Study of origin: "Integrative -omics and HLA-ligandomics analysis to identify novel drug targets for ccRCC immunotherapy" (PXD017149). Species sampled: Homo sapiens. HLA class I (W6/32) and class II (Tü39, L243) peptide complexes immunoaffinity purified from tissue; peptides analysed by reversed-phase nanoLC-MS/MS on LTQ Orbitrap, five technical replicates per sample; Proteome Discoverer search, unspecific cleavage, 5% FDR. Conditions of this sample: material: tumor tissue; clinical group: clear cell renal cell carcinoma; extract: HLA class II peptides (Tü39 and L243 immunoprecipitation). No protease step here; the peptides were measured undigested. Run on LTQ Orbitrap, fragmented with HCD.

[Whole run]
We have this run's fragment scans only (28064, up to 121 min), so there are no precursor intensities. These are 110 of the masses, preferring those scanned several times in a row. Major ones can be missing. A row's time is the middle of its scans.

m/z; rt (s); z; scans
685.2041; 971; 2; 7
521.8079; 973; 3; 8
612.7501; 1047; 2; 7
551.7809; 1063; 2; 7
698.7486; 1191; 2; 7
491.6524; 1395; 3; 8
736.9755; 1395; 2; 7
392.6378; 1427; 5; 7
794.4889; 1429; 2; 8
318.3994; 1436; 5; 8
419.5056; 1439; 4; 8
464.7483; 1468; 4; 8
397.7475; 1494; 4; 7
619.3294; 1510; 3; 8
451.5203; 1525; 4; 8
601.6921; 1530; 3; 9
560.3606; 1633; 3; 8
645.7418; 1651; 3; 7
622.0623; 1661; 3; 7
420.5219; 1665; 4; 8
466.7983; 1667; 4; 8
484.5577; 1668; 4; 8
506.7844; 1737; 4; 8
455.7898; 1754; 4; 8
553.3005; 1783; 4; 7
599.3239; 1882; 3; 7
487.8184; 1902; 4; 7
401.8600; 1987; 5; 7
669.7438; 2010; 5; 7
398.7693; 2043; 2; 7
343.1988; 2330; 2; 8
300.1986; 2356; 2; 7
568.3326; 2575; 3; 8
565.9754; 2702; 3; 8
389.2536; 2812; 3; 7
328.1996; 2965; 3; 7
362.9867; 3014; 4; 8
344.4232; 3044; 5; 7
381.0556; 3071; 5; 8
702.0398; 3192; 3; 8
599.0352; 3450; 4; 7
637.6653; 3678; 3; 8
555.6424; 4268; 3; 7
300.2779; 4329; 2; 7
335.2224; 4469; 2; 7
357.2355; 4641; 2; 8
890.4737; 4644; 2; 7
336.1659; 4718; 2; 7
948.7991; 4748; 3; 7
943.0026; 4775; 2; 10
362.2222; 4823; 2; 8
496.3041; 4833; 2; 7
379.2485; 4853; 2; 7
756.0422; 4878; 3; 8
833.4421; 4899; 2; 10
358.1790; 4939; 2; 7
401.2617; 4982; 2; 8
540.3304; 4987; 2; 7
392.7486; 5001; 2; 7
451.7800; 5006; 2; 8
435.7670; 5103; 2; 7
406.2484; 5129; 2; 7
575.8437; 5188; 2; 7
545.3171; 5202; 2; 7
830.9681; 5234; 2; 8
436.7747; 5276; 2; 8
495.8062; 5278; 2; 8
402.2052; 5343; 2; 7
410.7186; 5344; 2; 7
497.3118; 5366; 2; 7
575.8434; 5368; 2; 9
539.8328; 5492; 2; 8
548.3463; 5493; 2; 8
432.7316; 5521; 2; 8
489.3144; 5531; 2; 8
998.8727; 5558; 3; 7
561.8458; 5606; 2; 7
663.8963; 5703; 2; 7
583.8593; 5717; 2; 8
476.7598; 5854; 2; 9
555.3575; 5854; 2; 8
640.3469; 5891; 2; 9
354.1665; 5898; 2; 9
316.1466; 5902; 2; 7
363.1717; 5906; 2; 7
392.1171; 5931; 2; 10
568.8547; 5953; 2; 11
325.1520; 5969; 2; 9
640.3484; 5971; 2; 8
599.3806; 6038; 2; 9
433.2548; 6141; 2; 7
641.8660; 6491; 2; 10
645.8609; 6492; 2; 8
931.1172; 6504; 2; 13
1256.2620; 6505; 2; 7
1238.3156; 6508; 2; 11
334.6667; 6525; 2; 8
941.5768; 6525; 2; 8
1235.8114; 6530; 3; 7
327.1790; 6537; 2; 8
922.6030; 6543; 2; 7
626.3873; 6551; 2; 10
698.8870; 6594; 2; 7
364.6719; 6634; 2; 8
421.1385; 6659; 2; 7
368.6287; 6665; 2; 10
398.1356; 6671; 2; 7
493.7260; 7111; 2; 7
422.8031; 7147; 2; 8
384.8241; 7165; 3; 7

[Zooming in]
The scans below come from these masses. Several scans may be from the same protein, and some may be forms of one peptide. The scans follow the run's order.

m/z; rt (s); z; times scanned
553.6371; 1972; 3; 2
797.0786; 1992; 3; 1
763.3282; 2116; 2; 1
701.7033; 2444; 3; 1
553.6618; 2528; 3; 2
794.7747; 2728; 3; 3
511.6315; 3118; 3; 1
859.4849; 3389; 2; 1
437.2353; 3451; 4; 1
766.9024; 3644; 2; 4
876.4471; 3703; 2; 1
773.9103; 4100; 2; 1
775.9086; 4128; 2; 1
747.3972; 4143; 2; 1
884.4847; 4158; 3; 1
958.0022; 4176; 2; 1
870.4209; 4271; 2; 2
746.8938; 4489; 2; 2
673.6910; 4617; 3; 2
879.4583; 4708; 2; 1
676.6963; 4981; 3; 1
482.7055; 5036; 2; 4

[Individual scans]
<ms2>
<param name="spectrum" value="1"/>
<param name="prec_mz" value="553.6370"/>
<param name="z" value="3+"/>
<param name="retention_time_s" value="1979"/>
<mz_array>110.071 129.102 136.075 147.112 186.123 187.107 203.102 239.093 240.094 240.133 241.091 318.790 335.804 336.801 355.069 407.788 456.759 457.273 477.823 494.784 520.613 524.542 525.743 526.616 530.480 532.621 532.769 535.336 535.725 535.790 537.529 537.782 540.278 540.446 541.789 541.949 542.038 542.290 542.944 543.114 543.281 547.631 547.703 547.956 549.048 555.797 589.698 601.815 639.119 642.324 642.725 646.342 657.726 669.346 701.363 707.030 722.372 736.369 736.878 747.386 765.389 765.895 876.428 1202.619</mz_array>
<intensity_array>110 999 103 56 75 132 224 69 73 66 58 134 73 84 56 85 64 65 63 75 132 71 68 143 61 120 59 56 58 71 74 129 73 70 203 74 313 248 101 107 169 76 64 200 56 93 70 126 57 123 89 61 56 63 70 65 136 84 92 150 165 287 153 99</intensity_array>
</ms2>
Top candidate: KNTLPTKETIEQEK
How sure: probable
Protein: Thymosin beta-10 (TMSB10, P63313)
Annotation: {"y1-H2O": 129.102, "y1": 147.112, "b8(2+)": 456.759, "b4": 457.273, "precursor-H2O(3+)": 547.631, "precursor-NH3(3+)": 547.956, "y10(2+)": 601.815, "y5": 646.342, "y6": 747.386, "y13(2+)": 765.895, "y7": 876.428, "y10": 1202.619}

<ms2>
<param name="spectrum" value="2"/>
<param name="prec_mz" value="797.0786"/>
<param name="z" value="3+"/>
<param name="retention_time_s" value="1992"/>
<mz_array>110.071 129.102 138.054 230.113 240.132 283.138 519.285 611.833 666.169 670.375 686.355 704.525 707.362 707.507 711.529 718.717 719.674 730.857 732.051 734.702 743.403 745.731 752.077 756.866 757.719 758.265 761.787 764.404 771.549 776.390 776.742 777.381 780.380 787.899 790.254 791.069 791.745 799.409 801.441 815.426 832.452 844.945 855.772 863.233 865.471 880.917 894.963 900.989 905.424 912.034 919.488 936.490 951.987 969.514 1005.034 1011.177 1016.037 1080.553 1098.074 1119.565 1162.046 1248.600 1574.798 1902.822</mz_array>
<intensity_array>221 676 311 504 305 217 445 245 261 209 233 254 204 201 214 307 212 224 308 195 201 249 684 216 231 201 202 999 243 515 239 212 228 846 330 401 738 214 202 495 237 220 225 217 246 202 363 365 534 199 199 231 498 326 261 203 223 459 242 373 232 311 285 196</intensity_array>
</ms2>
Top candidate: TQEKNTLPTKETIEQEKRSE
How sure: secure
Protein: Thymosin beta-10 (TMSB10, P63313)
Annotation: {"b2": 230.113, "y4": 519.285, "PTKETI internal": 670.375, "b12(2+)": 686.355, "y12-NH3(2+)": 730.857, "y6": 776.390, "y13(2+)": 787.899, "precursor-H2O(3+)": 791.069, "b7": 815.426, "y15(2+)": 894.963, "y7": 905.424, "y16(2+)": 951.987, "y17(2+)": 1016.037, "y18(2+)": 1080.553, "y9": 1119.565, "y10": 1248.600, "y13": 1574.798}

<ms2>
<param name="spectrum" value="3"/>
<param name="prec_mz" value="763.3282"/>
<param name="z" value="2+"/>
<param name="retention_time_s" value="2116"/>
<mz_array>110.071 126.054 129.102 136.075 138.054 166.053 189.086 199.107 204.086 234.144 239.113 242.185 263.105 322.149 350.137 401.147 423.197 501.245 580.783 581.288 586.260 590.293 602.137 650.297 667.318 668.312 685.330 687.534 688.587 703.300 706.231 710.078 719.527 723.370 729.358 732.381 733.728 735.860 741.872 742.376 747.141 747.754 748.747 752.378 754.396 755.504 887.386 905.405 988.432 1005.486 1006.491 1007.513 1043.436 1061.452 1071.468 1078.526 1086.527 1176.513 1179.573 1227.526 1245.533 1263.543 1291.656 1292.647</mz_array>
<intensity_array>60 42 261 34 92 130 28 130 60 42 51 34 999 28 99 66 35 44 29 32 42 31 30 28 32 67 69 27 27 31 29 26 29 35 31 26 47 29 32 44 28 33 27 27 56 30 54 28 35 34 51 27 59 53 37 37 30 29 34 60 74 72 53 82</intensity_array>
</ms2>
Top candidate: SPHTYVSDTTSSPM[Oxidation]
How sure: secure
Protein: Neurogenic locus notch homolog protein 2 (NOTCH2, Q04721)
Annotation: {"imm H": 110.071, "imm Y": 136.075, "y1": 166.053, "TS internal": 189.086, "y2-CH4SO": 199.107, "HT internal": 239.113, "y2": 263.105, "b3": 322.149, "y3": 350.137, "b4": 423.197, "HTYV internal": 501.245, "b5": 586.260, "b6-H2O": 667.318, "b6": 685.330, "b8": 887.386, "b9": 988.432, "b10-H2O": 1071.468, "b11": 1176.513, "b12-H2O": 1245.533, "b12": 1263.543}

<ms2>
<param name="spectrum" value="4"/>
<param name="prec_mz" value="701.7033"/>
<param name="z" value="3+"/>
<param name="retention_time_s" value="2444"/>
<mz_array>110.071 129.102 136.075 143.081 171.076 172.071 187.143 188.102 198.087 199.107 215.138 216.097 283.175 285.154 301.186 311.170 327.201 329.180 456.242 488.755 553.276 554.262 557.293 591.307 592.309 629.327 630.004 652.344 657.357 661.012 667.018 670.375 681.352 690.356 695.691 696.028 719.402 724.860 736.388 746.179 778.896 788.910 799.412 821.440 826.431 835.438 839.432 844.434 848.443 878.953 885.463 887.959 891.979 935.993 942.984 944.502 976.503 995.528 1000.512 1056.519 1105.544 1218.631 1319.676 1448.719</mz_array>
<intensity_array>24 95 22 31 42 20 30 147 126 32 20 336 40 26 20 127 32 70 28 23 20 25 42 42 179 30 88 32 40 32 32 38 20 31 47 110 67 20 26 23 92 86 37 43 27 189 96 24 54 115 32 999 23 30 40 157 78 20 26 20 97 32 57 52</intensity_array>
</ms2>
Top candidate: NTLPTKETIEQEKRSEIS
How sure: secure
Protein: Thymosin beta-10 (TMSB10, P63313)
Annotation: {"TL-CO internal": 187.143, "a2": 188.102, "b2-H2O": 198.087, "PT internal": 199.107, "TL internal": 215.138, "b2": 216.097, "a3": 301.186, "b3-H2O": 311.170, "PTK internal": 327.201, "b3": 329.180, "PTKE internal": 456.242, "y8(2+)": 488.755, "y9(2+)": 553.276, "PTKET internal": 557.293, "y5": 591.307, "y15(3+)": 592.309, "y16(3+)": 630.004, "PTKETI internal": 670.375, "precursor-H2O(3+)": 695.691, "precursor-NH3(3+)": 696.028, "y6": 719.402, "y12(2+)": 724.860, "y13(2+)": 788.910, "b14-NH3(2+)": 826.431, "y14(2+)": 839.432, "y7": 848.443, "y15-H2O(2+)": 878.953, "b8": 885.463, "y15(2+)": 887.959, "y16-NH3(2+)": 935.993, "b16(2+)": 942.984, "y16(2+)": 944.502, "y8": 976.503, "y9": 1105.544, "y10": 1218.631, "y11": 1319.676, "y12": 1448.719}

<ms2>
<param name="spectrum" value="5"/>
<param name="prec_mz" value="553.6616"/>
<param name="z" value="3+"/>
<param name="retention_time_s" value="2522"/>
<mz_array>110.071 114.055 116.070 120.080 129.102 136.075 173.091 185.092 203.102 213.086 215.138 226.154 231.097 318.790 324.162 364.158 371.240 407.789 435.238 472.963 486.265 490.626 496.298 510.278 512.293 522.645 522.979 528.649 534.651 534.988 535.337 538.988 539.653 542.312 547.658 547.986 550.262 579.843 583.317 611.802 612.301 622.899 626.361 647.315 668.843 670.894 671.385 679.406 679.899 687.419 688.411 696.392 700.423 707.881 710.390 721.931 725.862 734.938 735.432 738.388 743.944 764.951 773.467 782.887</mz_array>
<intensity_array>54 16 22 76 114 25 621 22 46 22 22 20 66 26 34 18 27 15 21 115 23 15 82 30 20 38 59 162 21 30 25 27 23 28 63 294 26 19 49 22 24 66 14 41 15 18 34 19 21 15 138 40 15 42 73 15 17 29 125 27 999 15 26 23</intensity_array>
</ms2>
Top candidate: [Acetyl]-AEVRKFTKRLSKPG
How sure: probable
Protein: Dedicator of cytokinesis protein 11 (DOCK11, Q5JSL3)
Annotation: {"b1": 114.055, "imm F": 120.080, "y2": 173.091, "KP internal": 226.154, "y12(3+)": 472.963, "precursor-H2O(3+)": 547.658, "precursor-NH3(3+)": 547.986, "b9(2+)": 579.843, "b5": 626.361, "b11-H2O(2+)": 670.894, "b11-NH3(2+)": 671.385, "b11(2+)": 679.899, "y12-NH3(2+)": 700.423, "b12-H2O(2+)": 734.938, "b12-NH3(2+)": 735.432, "b12(2+)": 743.944, "y13-NH3(2+)": 764.951, "y13(2+)": 773.467}

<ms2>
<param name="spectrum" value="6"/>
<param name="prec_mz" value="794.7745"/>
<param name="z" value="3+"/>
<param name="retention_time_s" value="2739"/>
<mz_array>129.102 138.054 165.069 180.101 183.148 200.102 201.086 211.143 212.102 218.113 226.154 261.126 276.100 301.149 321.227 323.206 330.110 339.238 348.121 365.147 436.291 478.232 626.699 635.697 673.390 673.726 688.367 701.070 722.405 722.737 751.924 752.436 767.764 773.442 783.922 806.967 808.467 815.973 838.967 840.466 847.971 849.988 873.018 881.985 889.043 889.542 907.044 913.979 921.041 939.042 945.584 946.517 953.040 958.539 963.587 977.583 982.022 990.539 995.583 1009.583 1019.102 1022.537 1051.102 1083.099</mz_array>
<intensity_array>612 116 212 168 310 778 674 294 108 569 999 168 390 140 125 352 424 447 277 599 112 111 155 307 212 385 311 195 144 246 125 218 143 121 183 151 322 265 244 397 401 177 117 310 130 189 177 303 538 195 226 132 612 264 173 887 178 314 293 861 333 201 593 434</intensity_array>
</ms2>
Top candidate: unidentified

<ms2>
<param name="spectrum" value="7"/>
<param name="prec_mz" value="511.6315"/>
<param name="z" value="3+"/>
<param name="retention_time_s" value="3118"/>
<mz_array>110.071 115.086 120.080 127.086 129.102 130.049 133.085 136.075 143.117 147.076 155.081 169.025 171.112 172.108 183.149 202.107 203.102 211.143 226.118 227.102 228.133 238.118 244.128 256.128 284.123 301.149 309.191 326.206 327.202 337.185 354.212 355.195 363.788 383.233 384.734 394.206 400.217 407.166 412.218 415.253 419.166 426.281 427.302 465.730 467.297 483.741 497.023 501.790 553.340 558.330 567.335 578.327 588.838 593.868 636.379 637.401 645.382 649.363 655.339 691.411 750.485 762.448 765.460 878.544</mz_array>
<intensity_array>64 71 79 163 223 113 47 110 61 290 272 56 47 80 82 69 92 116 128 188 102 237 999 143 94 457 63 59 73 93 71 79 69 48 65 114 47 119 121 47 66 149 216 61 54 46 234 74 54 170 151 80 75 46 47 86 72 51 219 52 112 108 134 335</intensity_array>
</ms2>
Top candidate: IPQKIAVQPGTVGPQ
How sure: secure
Protein: Collagen alpha-2(IV) chain (COL4A2, P08572)
Annotation: {"PG-CO internal": 127.086, "y1-NH3": 130.049, "AV-CO internal": 143.117, "y1": 147.076, "PG internal": 155.081, "AV internal": 171.112, "a2": 183.149, "b2": 211.143, "y2-H2O": 226.118, "y2-NH3": 227.102, "VQ internal": 228.133, "PGT-H2O internal": 238.118, "y2": 244.128, "PGT internal": 256.128, "y3-NH3": 284.123, "y3": 301.149, "PQK internal": 354.212, "PGTV internal": 355.195, "y4": 400.217, "PGTVG internal": 412.218, "b4": 467.297, "b11-H2O(2+)": 558.330, "b11(2+)": 567.335, "y12-H2O(2+)": 588.838, "b13-H2O(2+)": 636.379, "PQKIAV internal": 637.401, "b13(2+)": 645.382, "y7": 655.339, "b7": 750.485, "b8": 878.544}

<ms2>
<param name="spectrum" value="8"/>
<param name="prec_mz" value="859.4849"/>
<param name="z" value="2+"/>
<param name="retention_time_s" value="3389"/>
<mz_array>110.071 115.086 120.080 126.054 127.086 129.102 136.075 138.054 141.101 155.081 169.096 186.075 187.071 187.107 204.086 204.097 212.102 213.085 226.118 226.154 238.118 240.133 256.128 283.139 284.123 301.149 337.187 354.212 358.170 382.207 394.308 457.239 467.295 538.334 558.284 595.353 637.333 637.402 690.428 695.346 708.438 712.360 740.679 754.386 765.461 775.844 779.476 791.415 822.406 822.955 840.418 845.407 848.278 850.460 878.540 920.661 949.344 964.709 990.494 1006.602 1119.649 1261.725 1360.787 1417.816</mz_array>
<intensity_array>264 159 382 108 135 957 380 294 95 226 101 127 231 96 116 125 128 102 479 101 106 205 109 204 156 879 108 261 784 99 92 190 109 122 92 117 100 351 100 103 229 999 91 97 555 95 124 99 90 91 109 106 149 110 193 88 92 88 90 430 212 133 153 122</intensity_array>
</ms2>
Top candidate: AGIPQKIAVQPGTVGPQG
How sure: secure
Protein: Collagen alpha-2(IV) chain (COL4A2, P08572)
Annotation: {"y2-NH3": 187.071, "y2": 204.097, "PGT-H2O internal": 238.118, "PGT internal": 256.128, "y3-H2O": 283.139, "y3-NH3": 284.123, "y3": 301.149, "PQK internal": 354.212, "y4": 358.170, "VQPG internal": 382.207, "y5": 457.239, "IPQK internal": 467.295, "PQKIA internal": 538.334, "y6": 558.284, "b6": 595.353, "PQKIAV internal": 637.402, "b7-H2O": 690.428, "b7": 708.438, "y8": 712.360, "b8": 779.476, "y9-H2O": 822.406, "y9": 840.418, "b9": 878.540, "b10": 1006.602, "b13": 1261.725, "b14": 1360.787, "b15": 1417.816}

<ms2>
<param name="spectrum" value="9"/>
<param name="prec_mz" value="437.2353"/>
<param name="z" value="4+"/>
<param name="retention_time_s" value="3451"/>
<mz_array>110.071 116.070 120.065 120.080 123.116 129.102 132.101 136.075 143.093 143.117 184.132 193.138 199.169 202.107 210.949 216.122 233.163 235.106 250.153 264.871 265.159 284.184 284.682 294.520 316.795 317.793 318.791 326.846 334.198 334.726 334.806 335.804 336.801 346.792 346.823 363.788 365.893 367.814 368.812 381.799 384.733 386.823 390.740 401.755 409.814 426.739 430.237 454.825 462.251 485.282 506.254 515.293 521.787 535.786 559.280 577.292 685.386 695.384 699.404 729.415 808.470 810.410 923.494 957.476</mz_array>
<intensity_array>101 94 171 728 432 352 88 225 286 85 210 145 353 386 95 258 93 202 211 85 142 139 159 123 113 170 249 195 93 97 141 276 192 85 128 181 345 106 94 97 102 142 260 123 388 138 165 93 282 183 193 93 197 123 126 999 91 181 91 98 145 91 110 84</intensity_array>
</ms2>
Top candidate: AGKKYFIDFVARETT
How sure: secure
Protein: Kininogen-1 (KNG1, P01042)
Annotation: {"y1": 120.065, "b3-H2O(2+)": 120.080, "imm Y": 136.075, "b8(2+)": 462.251, "y4": 506.254, "b9(2+)": 535.786, "y5-H2O": 559.280, "y5": 577.292, "b6": 695.384, "b7": 808.470, "b8": 923.494}

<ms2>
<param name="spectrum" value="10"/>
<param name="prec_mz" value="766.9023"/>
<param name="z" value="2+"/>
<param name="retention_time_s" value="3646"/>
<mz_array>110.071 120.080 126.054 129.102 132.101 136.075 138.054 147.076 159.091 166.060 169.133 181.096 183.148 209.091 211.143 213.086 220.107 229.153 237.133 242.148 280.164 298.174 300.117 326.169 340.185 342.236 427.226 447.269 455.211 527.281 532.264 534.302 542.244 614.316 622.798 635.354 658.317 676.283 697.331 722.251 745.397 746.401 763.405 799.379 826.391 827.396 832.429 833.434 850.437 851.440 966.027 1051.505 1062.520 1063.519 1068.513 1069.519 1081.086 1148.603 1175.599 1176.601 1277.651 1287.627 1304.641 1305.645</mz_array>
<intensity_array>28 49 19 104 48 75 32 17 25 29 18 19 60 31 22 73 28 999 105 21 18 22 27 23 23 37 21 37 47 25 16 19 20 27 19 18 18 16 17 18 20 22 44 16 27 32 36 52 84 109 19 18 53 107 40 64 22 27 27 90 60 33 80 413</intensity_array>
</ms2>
Top candidate: VHPISTQSPDLEPI
How sure: secure
Protein: Kininogen-1 (KNG1, P01042)
Annotation: {"imm H": 110.071, "y1": 132.101, "y2-H2O": 211.143, "PD internal": 213.086, "y2": 229.153, "b2": 237.133, "PIS-H2O internal": 280.164, "PIS internal": 298.174, "SPD internal": 300.117, "PDL internal": 326.169, "y3-H2O": 340.185, "b4": 447.269, "PDLE internal": 455.211, "PISTQ internal": 527.281, "b5": 534.302, "b6": 635.354, "b7-H2O": 745.397, "b7": 763.405, "b8-H2O": 832.429, "b8": 850.437, "b10": 1062.520, "y10-H2O": 1068.513, "b11": 1175.599, "b12": 1304.641}

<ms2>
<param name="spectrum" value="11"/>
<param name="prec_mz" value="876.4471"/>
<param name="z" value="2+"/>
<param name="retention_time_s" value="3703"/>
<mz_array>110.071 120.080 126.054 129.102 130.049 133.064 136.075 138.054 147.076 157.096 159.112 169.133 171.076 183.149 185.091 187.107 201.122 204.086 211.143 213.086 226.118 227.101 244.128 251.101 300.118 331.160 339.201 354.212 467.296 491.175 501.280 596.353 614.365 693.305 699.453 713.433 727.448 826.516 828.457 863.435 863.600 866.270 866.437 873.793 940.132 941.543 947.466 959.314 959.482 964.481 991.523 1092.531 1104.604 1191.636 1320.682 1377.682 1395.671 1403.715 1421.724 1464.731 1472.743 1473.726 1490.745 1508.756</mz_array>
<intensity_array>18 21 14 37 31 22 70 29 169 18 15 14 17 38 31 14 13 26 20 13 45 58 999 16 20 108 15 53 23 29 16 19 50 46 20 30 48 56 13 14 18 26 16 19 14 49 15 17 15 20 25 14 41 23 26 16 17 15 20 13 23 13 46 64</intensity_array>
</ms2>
Top candidate: IPQKFIVDYSETSPQ
How sure: secure
Protein: C-C motif chemokine 18 (CCL18, P55774)
Annotation: {"imm F": 120.080, "y1-NH3": 130.049, "imm Y": 136.075, "y1": 147.076, "SP-CO internal": 157.096, "a2": 183.149, "SP internal": 185.091, "b2": 211.143, "y2-H2O": 226.118, "y2-NH3": 227.101, "y2": 244.128, "YS internal": 251.101, "y3": 331.160, "b3": 339.201, "PQK internal": 354.212, "b4": 467.296, "PQKF internal": 501.280, "b5-H2O": 596.353, "b5": 614.365, "a6": 699.453, "PQKFIV internal": 713.433, "b6": 727.448, "b7": 826.516, "b8": 941.543, "b9": 1104.604, "b10": 1191.636, "b11": 1320.682, "y12-H2O": 1395.671, "b12-H2O": 1403.715, "b12": 1421.724, "b13-H2O": 1490.745, "b13": 1508.756}

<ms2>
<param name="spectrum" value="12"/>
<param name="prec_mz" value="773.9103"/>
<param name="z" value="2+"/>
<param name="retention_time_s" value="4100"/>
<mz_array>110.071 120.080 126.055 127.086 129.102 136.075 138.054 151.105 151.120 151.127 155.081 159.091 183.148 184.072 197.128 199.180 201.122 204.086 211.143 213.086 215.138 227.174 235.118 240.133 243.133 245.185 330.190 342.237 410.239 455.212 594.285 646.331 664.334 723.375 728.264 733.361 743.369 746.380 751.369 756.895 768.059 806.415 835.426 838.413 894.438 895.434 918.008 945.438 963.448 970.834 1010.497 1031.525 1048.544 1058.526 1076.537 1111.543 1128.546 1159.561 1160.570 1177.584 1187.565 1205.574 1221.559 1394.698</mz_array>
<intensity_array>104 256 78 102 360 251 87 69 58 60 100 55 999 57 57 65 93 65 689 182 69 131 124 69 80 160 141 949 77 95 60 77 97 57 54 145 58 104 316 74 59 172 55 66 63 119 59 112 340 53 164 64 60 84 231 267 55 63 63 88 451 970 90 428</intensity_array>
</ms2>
Top candidate: HPISTQSPDLEPIL
How sure: secure
Protein: Kininogen-1 (KNG1, P01042)
Annotation: {"imm H": 110.071, "PI-CO internal": 183.148, "IS internal": 201.122, "PI internal": 211.143, "PD internal": 213.086, "LE-CO internal": 215.138, "y2-H2O": 227.174, "b2": 235.118, "LE internal": 243.133, "y2": 245.185, "b3-H2O": 330.190, "y3": 342.237, "PDLE internal": 455.212, "b11-H2O(2+)": 594.285, "b6-H2O": 646.331, "b6": 664.334, "a7": 723.375, "b7-H2O": 733.361, "b7": 751.369, "b9-H2O": 945.438, "b9": 963.448, "b10-H2O": 1058.526, "b10": 1076.537, "a11": 1177.584, "b11-H2O": 1187.565, "b11": 1205.574}

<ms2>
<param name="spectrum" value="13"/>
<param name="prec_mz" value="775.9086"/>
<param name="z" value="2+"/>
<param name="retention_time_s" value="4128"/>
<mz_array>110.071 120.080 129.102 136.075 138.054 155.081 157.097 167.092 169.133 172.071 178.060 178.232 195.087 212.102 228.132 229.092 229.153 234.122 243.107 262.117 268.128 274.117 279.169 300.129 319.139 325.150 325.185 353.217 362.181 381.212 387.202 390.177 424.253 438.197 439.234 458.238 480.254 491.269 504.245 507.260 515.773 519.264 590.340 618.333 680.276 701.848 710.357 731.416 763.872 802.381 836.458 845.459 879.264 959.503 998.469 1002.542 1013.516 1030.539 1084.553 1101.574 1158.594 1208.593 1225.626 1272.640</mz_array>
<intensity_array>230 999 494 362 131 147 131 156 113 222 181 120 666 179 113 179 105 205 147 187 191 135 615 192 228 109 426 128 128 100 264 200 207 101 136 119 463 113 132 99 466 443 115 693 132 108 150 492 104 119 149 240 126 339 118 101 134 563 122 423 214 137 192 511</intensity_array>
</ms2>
Top candidate: GHPNIVINNAAGNFI
How sure: secure
Protein: 2,4-dienoyl-CoA reductase [(3E)-enoyl-CoA-producing], mitochondrial (DECR1, Q16698)
Annotation: {"imm H": 110.071, "imm F": 120.080, "a2": 167.092, "GN internal": 172.071, "b2": 195.087, "PN internal": 212.102, "NI internal": 228.132, "NN internal": 229.092, "NF-CO internal": 234.122, "AGN internal": 243.107, "NF internal": 262.117, "y2": 279.169, "NNA internal": 300.129, "GNF internal": 319.139, "PNI internal": 325.185, "AGNF internal": 390.177, "PNIV internal": 424.253, "b9(2+)": 480.254, "a5": 491.269, "y5-NH3": 504.245, "b10-NH3(2+)": 507.260, "b10(2+)": 515.773, "b5": 519.264, "a6": 590.340, "b6": 618.333, "b14-NH3(2+)": 701.848, "b14(2+)": 710.357, "b7": 731.416, "b8": 845.459, "b9": 959.503, "a10": 1002.542, "b10-NH3": 1013.516, "b10": 1030.539, "b11-NH3": 1084.553, "b11": 1101.574, "b12": 1158.594, "b13": 1272.640}

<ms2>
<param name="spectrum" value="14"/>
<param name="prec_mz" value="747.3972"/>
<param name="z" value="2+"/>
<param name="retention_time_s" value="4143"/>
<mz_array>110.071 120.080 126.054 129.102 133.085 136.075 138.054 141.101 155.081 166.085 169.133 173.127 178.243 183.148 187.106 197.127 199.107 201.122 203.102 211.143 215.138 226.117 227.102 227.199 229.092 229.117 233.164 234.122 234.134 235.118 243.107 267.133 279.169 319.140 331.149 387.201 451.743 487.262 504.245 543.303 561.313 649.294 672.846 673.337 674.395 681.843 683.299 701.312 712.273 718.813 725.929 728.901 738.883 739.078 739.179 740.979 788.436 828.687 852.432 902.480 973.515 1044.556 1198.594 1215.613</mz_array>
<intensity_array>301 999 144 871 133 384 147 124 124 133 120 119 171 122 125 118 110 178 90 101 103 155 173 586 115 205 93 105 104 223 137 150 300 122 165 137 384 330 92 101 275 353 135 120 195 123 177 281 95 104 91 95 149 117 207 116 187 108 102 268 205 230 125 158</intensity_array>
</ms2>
Relative to scan 13, the neutral mass is about 57.02 Da lighter. Recurring here: scan 13's y2. Shifted by that mass, divided by the ion's charge: that scan's b6 to 561.313 (b5 here), b7 to 674.395 (b6 here), b8 to 788.436 (b7 here), b9 to 902.480 (b8 here), b9(2+) to 451.743 (b8(2+) here).
Top candidate: HPNIVINNAAGNFI
How sure: secure
Protein: 2,4-dienoyl-CoA reductase [(3E)-enoyl-CoA-producing], mitochondrial (DECR1, Q16698)
Annotation: {"imm H": 110.071, "imm F": 120.080, "NN internal": 229.092, "b2": 235.118, "AGN internal": 243.107, "y2": 279.169, "GNF internal": 319.140, "b3-H2O": 331.149, "b8(2+)": 451.743, "b9(2+)": 487.262, "y5-NH3": 504.245, "b5-H2O": 543.303, "b5": 561.313, "b13-H2O(2+)": 672.846, "b13-NH3(2+)": 673.337, "b6": 674.395, "b13(2+)": 681.843, "precursor-NH3(2+)": 738.883, "b7": 788.436, "b8": 902.480, "b9": 973.515, "b10": 1044.556, "b12-NH3": 1198.594, "b12": 1215.613}

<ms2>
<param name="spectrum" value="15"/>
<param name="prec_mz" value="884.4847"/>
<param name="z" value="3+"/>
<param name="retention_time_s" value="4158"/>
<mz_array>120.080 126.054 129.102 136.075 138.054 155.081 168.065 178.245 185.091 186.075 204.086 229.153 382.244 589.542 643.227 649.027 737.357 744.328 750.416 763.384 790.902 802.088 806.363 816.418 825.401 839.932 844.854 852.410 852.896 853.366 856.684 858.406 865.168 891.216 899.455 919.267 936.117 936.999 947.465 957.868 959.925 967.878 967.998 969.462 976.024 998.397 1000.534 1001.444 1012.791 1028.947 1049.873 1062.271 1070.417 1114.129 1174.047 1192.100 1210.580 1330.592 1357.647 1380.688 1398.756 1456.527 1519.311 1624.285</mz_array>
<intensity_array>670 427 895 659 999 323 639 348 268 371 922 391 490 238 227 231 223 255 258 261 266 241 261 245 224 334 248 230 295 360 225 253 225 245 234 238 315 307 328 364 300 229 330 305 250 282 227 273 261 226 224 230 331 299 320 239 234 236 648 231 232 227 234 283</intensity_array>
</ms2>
Top candidate: unidentified

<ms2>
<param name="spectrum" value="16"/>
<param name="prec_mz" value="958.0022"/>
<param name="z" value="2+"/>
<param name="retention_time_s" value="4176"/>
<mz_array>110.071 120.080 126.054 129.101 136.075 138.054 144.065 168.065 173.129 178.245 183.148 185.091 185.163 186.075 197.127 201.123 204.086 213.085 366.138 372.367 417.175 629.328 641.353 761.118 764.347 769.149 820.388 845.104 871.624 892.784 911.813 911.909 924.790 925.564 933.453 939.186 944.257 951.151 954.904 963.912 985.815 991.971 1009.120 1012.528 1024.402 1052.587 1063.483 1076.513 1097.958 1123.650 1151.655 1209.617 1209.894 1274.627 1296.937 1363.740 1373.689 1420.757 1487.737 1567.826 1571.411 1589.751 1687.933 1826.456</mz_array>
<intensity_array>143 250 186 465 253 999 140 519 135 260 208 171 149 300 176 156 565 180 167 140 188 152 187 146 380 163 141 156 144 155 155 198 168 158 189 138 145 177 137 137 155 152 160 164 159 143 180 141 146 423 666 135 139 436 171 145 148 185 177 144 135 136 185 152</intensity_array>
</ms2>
Top candidate: IVNTNVPRASVPDGFLSE
How sure: probable
Protein: Macrophage migration inhibitory factor (MIF, P14174)
Annotation: {"imm F": 120.080, "a2": 185.163, "PDGF internal": 417.175, "b6": 641.353, "y7": 764.347, "b10": 1052.587, "b11": 1151.655, "y12": 1274.627, "b13": 1363.740, "y13": 1373.689, "b14": 1420.757, "y14": 1487.737, "b15": 1567.826}

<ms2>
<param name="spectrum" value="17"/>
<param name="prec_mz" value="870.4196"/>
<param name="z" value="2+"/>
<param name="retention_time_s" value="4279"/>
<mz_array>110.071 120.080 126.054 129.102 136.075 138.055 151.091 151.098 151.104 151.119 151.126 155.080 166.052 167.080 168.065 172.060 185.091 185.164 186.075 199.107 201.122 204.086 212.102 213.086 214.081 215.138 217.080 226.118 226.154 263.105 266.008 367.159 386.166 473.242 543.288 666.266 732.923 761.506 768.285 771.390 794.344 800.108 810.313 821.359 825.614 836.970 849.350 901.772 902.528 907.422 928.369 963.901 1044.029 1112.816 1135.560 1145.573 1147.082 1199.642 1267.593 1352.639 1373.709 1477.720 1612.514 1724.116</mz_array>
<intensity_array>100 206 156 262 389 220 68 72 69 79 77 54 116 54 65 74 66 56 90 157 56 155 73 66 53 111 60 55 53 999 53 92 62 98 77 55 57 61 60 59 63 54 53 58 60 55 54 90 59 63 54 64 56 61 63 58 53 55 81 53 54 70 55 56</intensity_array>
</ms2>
Top candidate: NDKSYWLSTTAPLPM[Oxidation]
How sure: probable
Protein: Collagen alpha-2(IV) chain (COL4A2, P08572) (or a close relative)
Annotation: {"imm Y": 136.075, "y1": 166.052, "y2-CH4SO": 199.107, "y2": 263.105, "y4": 473.242, "b6": 794.344, "b7": 907.422, "b11": 1267.593, "b13": 1477.720}

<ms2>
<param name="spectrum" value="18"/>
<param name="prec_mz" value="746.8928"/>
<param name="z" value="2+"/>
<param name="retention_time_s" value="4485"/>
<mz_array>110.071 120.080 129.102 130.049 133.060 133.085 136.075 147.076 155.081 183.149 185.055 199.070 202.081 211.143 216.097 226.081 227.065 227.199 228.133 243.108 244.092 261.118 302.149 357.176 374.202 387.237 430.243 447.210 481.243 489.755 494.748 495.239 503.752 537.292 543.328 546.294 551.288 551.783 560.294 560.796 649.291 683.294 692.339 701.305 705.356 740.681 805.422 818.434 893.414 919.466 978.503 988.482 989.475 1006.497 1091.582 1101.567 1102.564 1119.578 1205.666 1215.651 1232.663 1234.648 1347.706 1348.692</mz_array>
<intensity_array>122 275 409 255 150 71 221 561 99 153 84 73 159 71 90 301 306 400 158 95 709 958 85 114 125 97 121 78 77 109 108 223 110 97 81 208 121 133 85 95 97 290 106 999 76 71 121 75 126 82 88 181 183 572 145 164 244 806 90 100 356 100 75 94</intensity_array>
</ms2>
Top candidate: IPGFKFDNSLINQ
How sure: secure
Protein: Lysyl oxidase homolog 2 (LOXL2, Q9Y4K0)
Annotation: {"imm F": 120.080, "y1-NH3": 130.049, "y1": 147.076, "PG internal": 155.081, "a2": 183.149, "NS internal": 202.081, "b2": 211.143, "IN internal": 228.133, "y2-H2O": 243.108, "y2-NH3": 244.092, "y2": 261.118, "PGF internal": 302.149, "y3-NH3": 357.176, "y3": 374.202, "PGFK internal": 430.243, "b9-H2O(2+)": 494.748, "b9-NH3(2+)": 495.239, "b9(2+)": 503.752, "b5": 543.328, "b10-H2O(2+)": 551.288, "b10-NH3(2+)": 551.783, "b10(2+)": 560.294, "b10(2+) M+1": 560.796, "PGFKFD internal": 692.339, "b7": 805.422, "b8": 919.466, "a9": 978.503, "b9-H2O": 988.482, "b9-NH3": 989.475, "b9": 1006.497, "a10": 1091.582, "b10-H2O": 1101.567, "b10": 1119.578, "b11": 1232.663}

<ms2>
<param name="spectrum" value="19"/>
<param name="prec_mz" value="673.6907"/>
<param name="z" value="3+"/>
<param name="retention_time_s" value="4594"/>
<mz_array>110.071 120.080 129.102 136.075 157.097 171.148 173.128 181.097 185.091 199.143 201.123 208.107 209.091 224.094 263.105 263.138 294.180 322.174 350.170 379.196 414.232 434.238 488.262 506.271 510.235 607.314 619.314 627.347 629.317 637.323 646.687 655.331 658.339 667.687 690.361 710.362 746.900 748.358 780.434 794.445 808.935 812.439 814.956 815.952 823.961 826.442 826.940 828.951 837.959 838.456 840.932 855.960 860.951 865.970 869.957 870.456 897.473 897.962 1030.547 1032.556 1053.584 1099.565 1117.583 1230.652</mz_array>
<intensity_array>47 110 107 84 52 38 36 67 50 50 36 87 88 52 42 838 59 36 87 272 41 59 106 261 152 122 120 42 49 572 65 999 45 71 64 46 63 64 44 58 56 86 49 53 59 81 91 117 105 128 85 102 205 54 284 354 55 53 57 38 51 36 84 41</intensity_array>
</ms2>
Top candidate: QPLGMISLM[Oxidation]KRPPGFSPF
How sure: secure
Protein: Kininogen-1 (KNG1, P01042)
Annotation: {"imm F": 120.080, "SP-CO internal": 157.097, "IS-CO internal": 173.128, "SP internal": 185.091, "IS internal": 201.123, "b2-H2O": 208.107, "b2-NH3": 209.091, "y2": 263.138, "b3-NH3": 322.174, "y3": 350.170, "b4-NH3": 379.196, "b5-NH3": 510.235, "b11-H2O(2+)": 627.347, "precursor-H2O(3+)": 667.687, "y12(2+)": 690.361, "y13(2+)": 746.900, "y7": 748.358, "y15-CH4SO(2+)": 808.935, "b15-H2O(2+)": 826.442, "b15-NH3(2+)": 826.940, "y15(2+)": 840.932, "b16-H2O(2+)": 869.957, "b16-NH3(2+)": 870.456, "y16(2+)": 897.473, "y9": 1032.556}

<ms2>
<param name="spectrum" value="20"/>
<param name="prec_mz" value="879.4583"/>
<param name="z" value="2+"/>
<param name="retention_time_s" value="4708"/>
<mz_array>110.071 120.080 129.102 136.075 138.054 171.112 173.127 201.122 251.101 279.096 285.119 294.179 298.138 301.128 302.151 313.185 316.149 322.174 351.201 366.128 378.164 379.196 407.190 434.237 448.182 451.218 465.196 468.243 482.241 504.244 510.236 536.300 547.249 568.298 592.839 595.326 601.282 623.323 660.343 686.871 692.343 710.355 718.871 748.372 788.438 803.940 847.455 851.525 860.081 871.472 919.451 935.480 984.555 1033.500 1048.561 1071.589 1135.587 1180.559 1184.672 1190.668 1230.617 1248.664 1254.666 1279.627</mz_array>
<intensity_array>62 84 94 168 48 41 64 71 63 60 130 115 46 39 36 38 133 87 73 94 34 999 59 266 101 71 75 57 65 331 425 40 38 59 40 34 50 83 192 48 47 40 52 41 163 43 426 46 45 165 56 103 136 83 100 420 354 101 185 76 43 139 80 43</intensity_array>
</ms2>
Top candidate: [Gln->pyro-Glu]-QPLGMISLM[Oxidation]KRPPGFS
How sure: secure
Protein: Kininogen-1 (KNG1, P01042)
Annotation: {"imm F": 120.080, "LG internal": 171.112, "a3": 294.179, "LGM internal": 302.151, "b3": 322.174, "a4": 351.201, "b4": 379.196, "y4": 407.190, "y8(2+)": 468.243, "a5": 482.241, "y5": 504.244, "b5": 510.236, "y10-CH4SO(2+)": 536.300, "y10(2+)": 568.298, "a6": 595.326, "b6": 623.323, "y6": 660.343, "y13-CH4SO(2+)": 686.871, "b7-H2O": 692.343, "b7": 710.355, "y13(2+)": 718.871, "y7": 788.438, "precursor-CH4SO(2+)": 847.455, "y8-CH4SO": 871.472, "y8": 935.480, "y9-CH4SO": 984.555, "y9": 1048.561, "y10-CH4SO": 1071.589, "y10": 1135.587, "y11-CH4SO": 1184.672, "b11-CH4SO": 1190.668, "y11": 1248.664, "b11": 1254.666}
Further peaks fit a co-eluting peptide: ISDYVFNTASLVYHE [z=2] - b2 201.122, y2 285.119, b3 316.149, y3 448.182, y4 547.249, y8 919.451, y10 1180.559, y11 1279.627

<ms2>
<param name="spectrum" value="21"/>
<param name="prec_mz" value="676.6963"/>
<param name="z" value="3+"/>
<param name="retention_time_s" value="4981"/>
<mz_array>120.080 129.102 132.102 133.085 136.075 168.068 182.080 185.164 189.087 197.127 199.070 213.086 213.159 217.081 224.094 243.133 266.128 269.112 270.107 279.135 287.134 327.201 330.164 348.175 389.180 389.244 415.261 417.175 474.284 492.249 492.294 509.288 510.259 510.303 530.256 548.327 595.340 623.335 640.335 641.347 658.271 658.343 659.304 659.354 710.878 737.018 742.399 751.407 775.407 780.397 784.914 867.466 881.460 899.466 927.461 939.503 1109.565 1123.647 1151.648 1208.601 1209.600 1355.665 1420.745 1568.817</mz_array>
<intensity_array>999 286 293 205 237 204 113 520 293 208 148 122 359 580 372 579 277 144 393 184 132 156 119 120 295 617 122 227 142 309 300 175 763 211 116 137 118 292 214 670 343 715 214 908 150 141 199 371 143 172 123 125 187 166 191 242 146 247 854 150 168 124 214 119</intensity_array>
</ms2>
Top candidate: IVNTNVPRASVPDGFLSEL
How sure: probable
Protein: Macrophage migration inhibitory factor (MIF, P14174)
Annotation: {"imm F": 120.080, "y1": 132.102, "a2": 185.164, "b2": 213.159, "y2-H2O": 243.133, "PDG internal": 270.107, "b3": 327.201, "y3-H2O": 330.164, "y3": 348.175, "PDGF internal": 417.175, "PDGFL internal": 530.256, "b14(2+)": 710.878, "b15-H2O(2+)": 775.407, "a11": 1123.647, "b11": 1151.648, "b14": 1420.745}

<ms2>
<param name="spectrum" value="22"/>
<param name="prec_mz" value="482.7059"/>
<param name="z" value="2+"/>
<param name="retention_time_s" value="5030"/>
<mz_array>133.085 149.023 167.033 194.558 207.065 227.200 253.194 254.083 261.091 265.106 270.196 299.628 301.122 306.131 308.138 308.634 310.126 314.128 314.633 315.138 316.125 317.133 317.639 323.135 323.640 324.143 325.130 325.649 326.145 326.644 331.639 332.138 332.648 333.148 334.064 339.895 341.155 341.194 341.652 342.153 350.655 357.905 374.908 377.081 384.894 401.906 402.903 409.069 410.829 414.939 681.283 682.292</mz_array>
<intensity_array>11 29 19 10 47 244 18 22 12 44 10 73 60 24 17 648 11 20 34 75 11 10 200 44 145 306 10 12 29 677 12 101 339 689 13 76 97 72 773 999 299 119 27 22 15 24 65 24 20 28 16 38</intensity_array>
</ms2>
Top candidate: unassigned

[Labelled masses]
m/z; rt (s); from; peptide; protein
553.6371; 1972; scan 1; KNTLPTKETIEQEK; TMSB10
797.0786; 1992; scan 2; TQEKNTLPTKETIEQEKRSE; TMSB10
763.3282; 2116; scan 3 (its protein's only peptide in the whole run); SPHTYVSDTTSSPM[Oxidation]; NOTCH2 (rests on one peptide)
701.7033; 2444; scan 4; NTLPTKETIEQEKRSEIS; TMSB10
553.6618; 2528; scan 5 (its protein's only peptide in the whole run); [Acetyl]-AEVRKFTKRLSKPG; DOCK11 (rests on one peptide)
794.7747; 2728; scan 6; unassigned; -
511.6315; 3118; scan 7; IPQKIAVQPGTVGPQ; COL4A2
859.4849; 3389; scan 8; AGIPQKIAVQPGTVGPQG; COL4A2
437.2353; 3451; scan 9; AGKKYFIDFVARETT; KNG1
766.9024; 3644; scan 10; VHPISTQSPDLEPI; KNG1
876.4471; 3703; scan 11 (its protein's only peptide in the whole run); IPQKFIVDYSETSPQ; CCL18 (rests on one peptide)
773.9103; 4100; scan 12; HPISTQSPDLEPIL; KNG1
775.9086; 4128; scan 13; GHPNIVINNAAGNFI; DECR1
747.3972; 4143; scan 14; HPNIVINNAAGNFI; DECR1
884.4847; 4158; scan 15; unassigned; -
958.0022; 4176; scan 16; IVNTNVPRASVPDGFLSE; MIF
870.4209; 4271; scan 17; NDKSYWLSTTAPLPM[Oxidation]; COL4A2 (or a close relative)
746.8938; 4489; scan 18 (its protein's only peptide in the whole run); IPGFKFDNSLINQ; LOXL2 (rests on one peptide)
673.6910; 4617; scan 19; QPLGMISLM[Oxidation]KRPPGFSPF; KNG1
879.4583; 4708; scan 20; [Gln->pyro-Glu]-QPLGMISLM[Oxidation]KRPPGFS; KNG1
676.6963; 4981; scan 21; IVNTNVPRASVPDGFLSEL; MIF
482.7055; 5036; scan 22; unassigned; -

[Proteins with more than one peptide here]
- Scans 1, 2 and 4: 3 peptides of Thymosin beta-10 (TMSB10, P63313). These scans cover residues 23-44 of its 44 residues.
- Scans 7, 8 and 17: 3 peptides of Collagen alpha-2(IV) chain (COL4A2, P08572). These scans cover residues 1391-1408 and 1561-1575 of its 1712 residues. 1 of the peptides could also come from a close relative.
- Scans 9, 10, 12, 19 and 20: 5 peptides of Kininogen-1 (KNG1, P01042). These scans cover residues 146-160, 313-327 and 371-388 of its 644 residues.
- Scans 13 and 14: 2 peptides of 2,4-dienoyl-CoA reductase [(3E)-enoyl-CoA-producing], mitochondrial (DECR1, Q16698). These scans cover residues 136-150 of its 335 residues.
- Scans 16 and 21: 2 peptides of Macrophage migration inhibitory factor (MIF, P14174). These scans cover residues 5-23 of its 115 residues.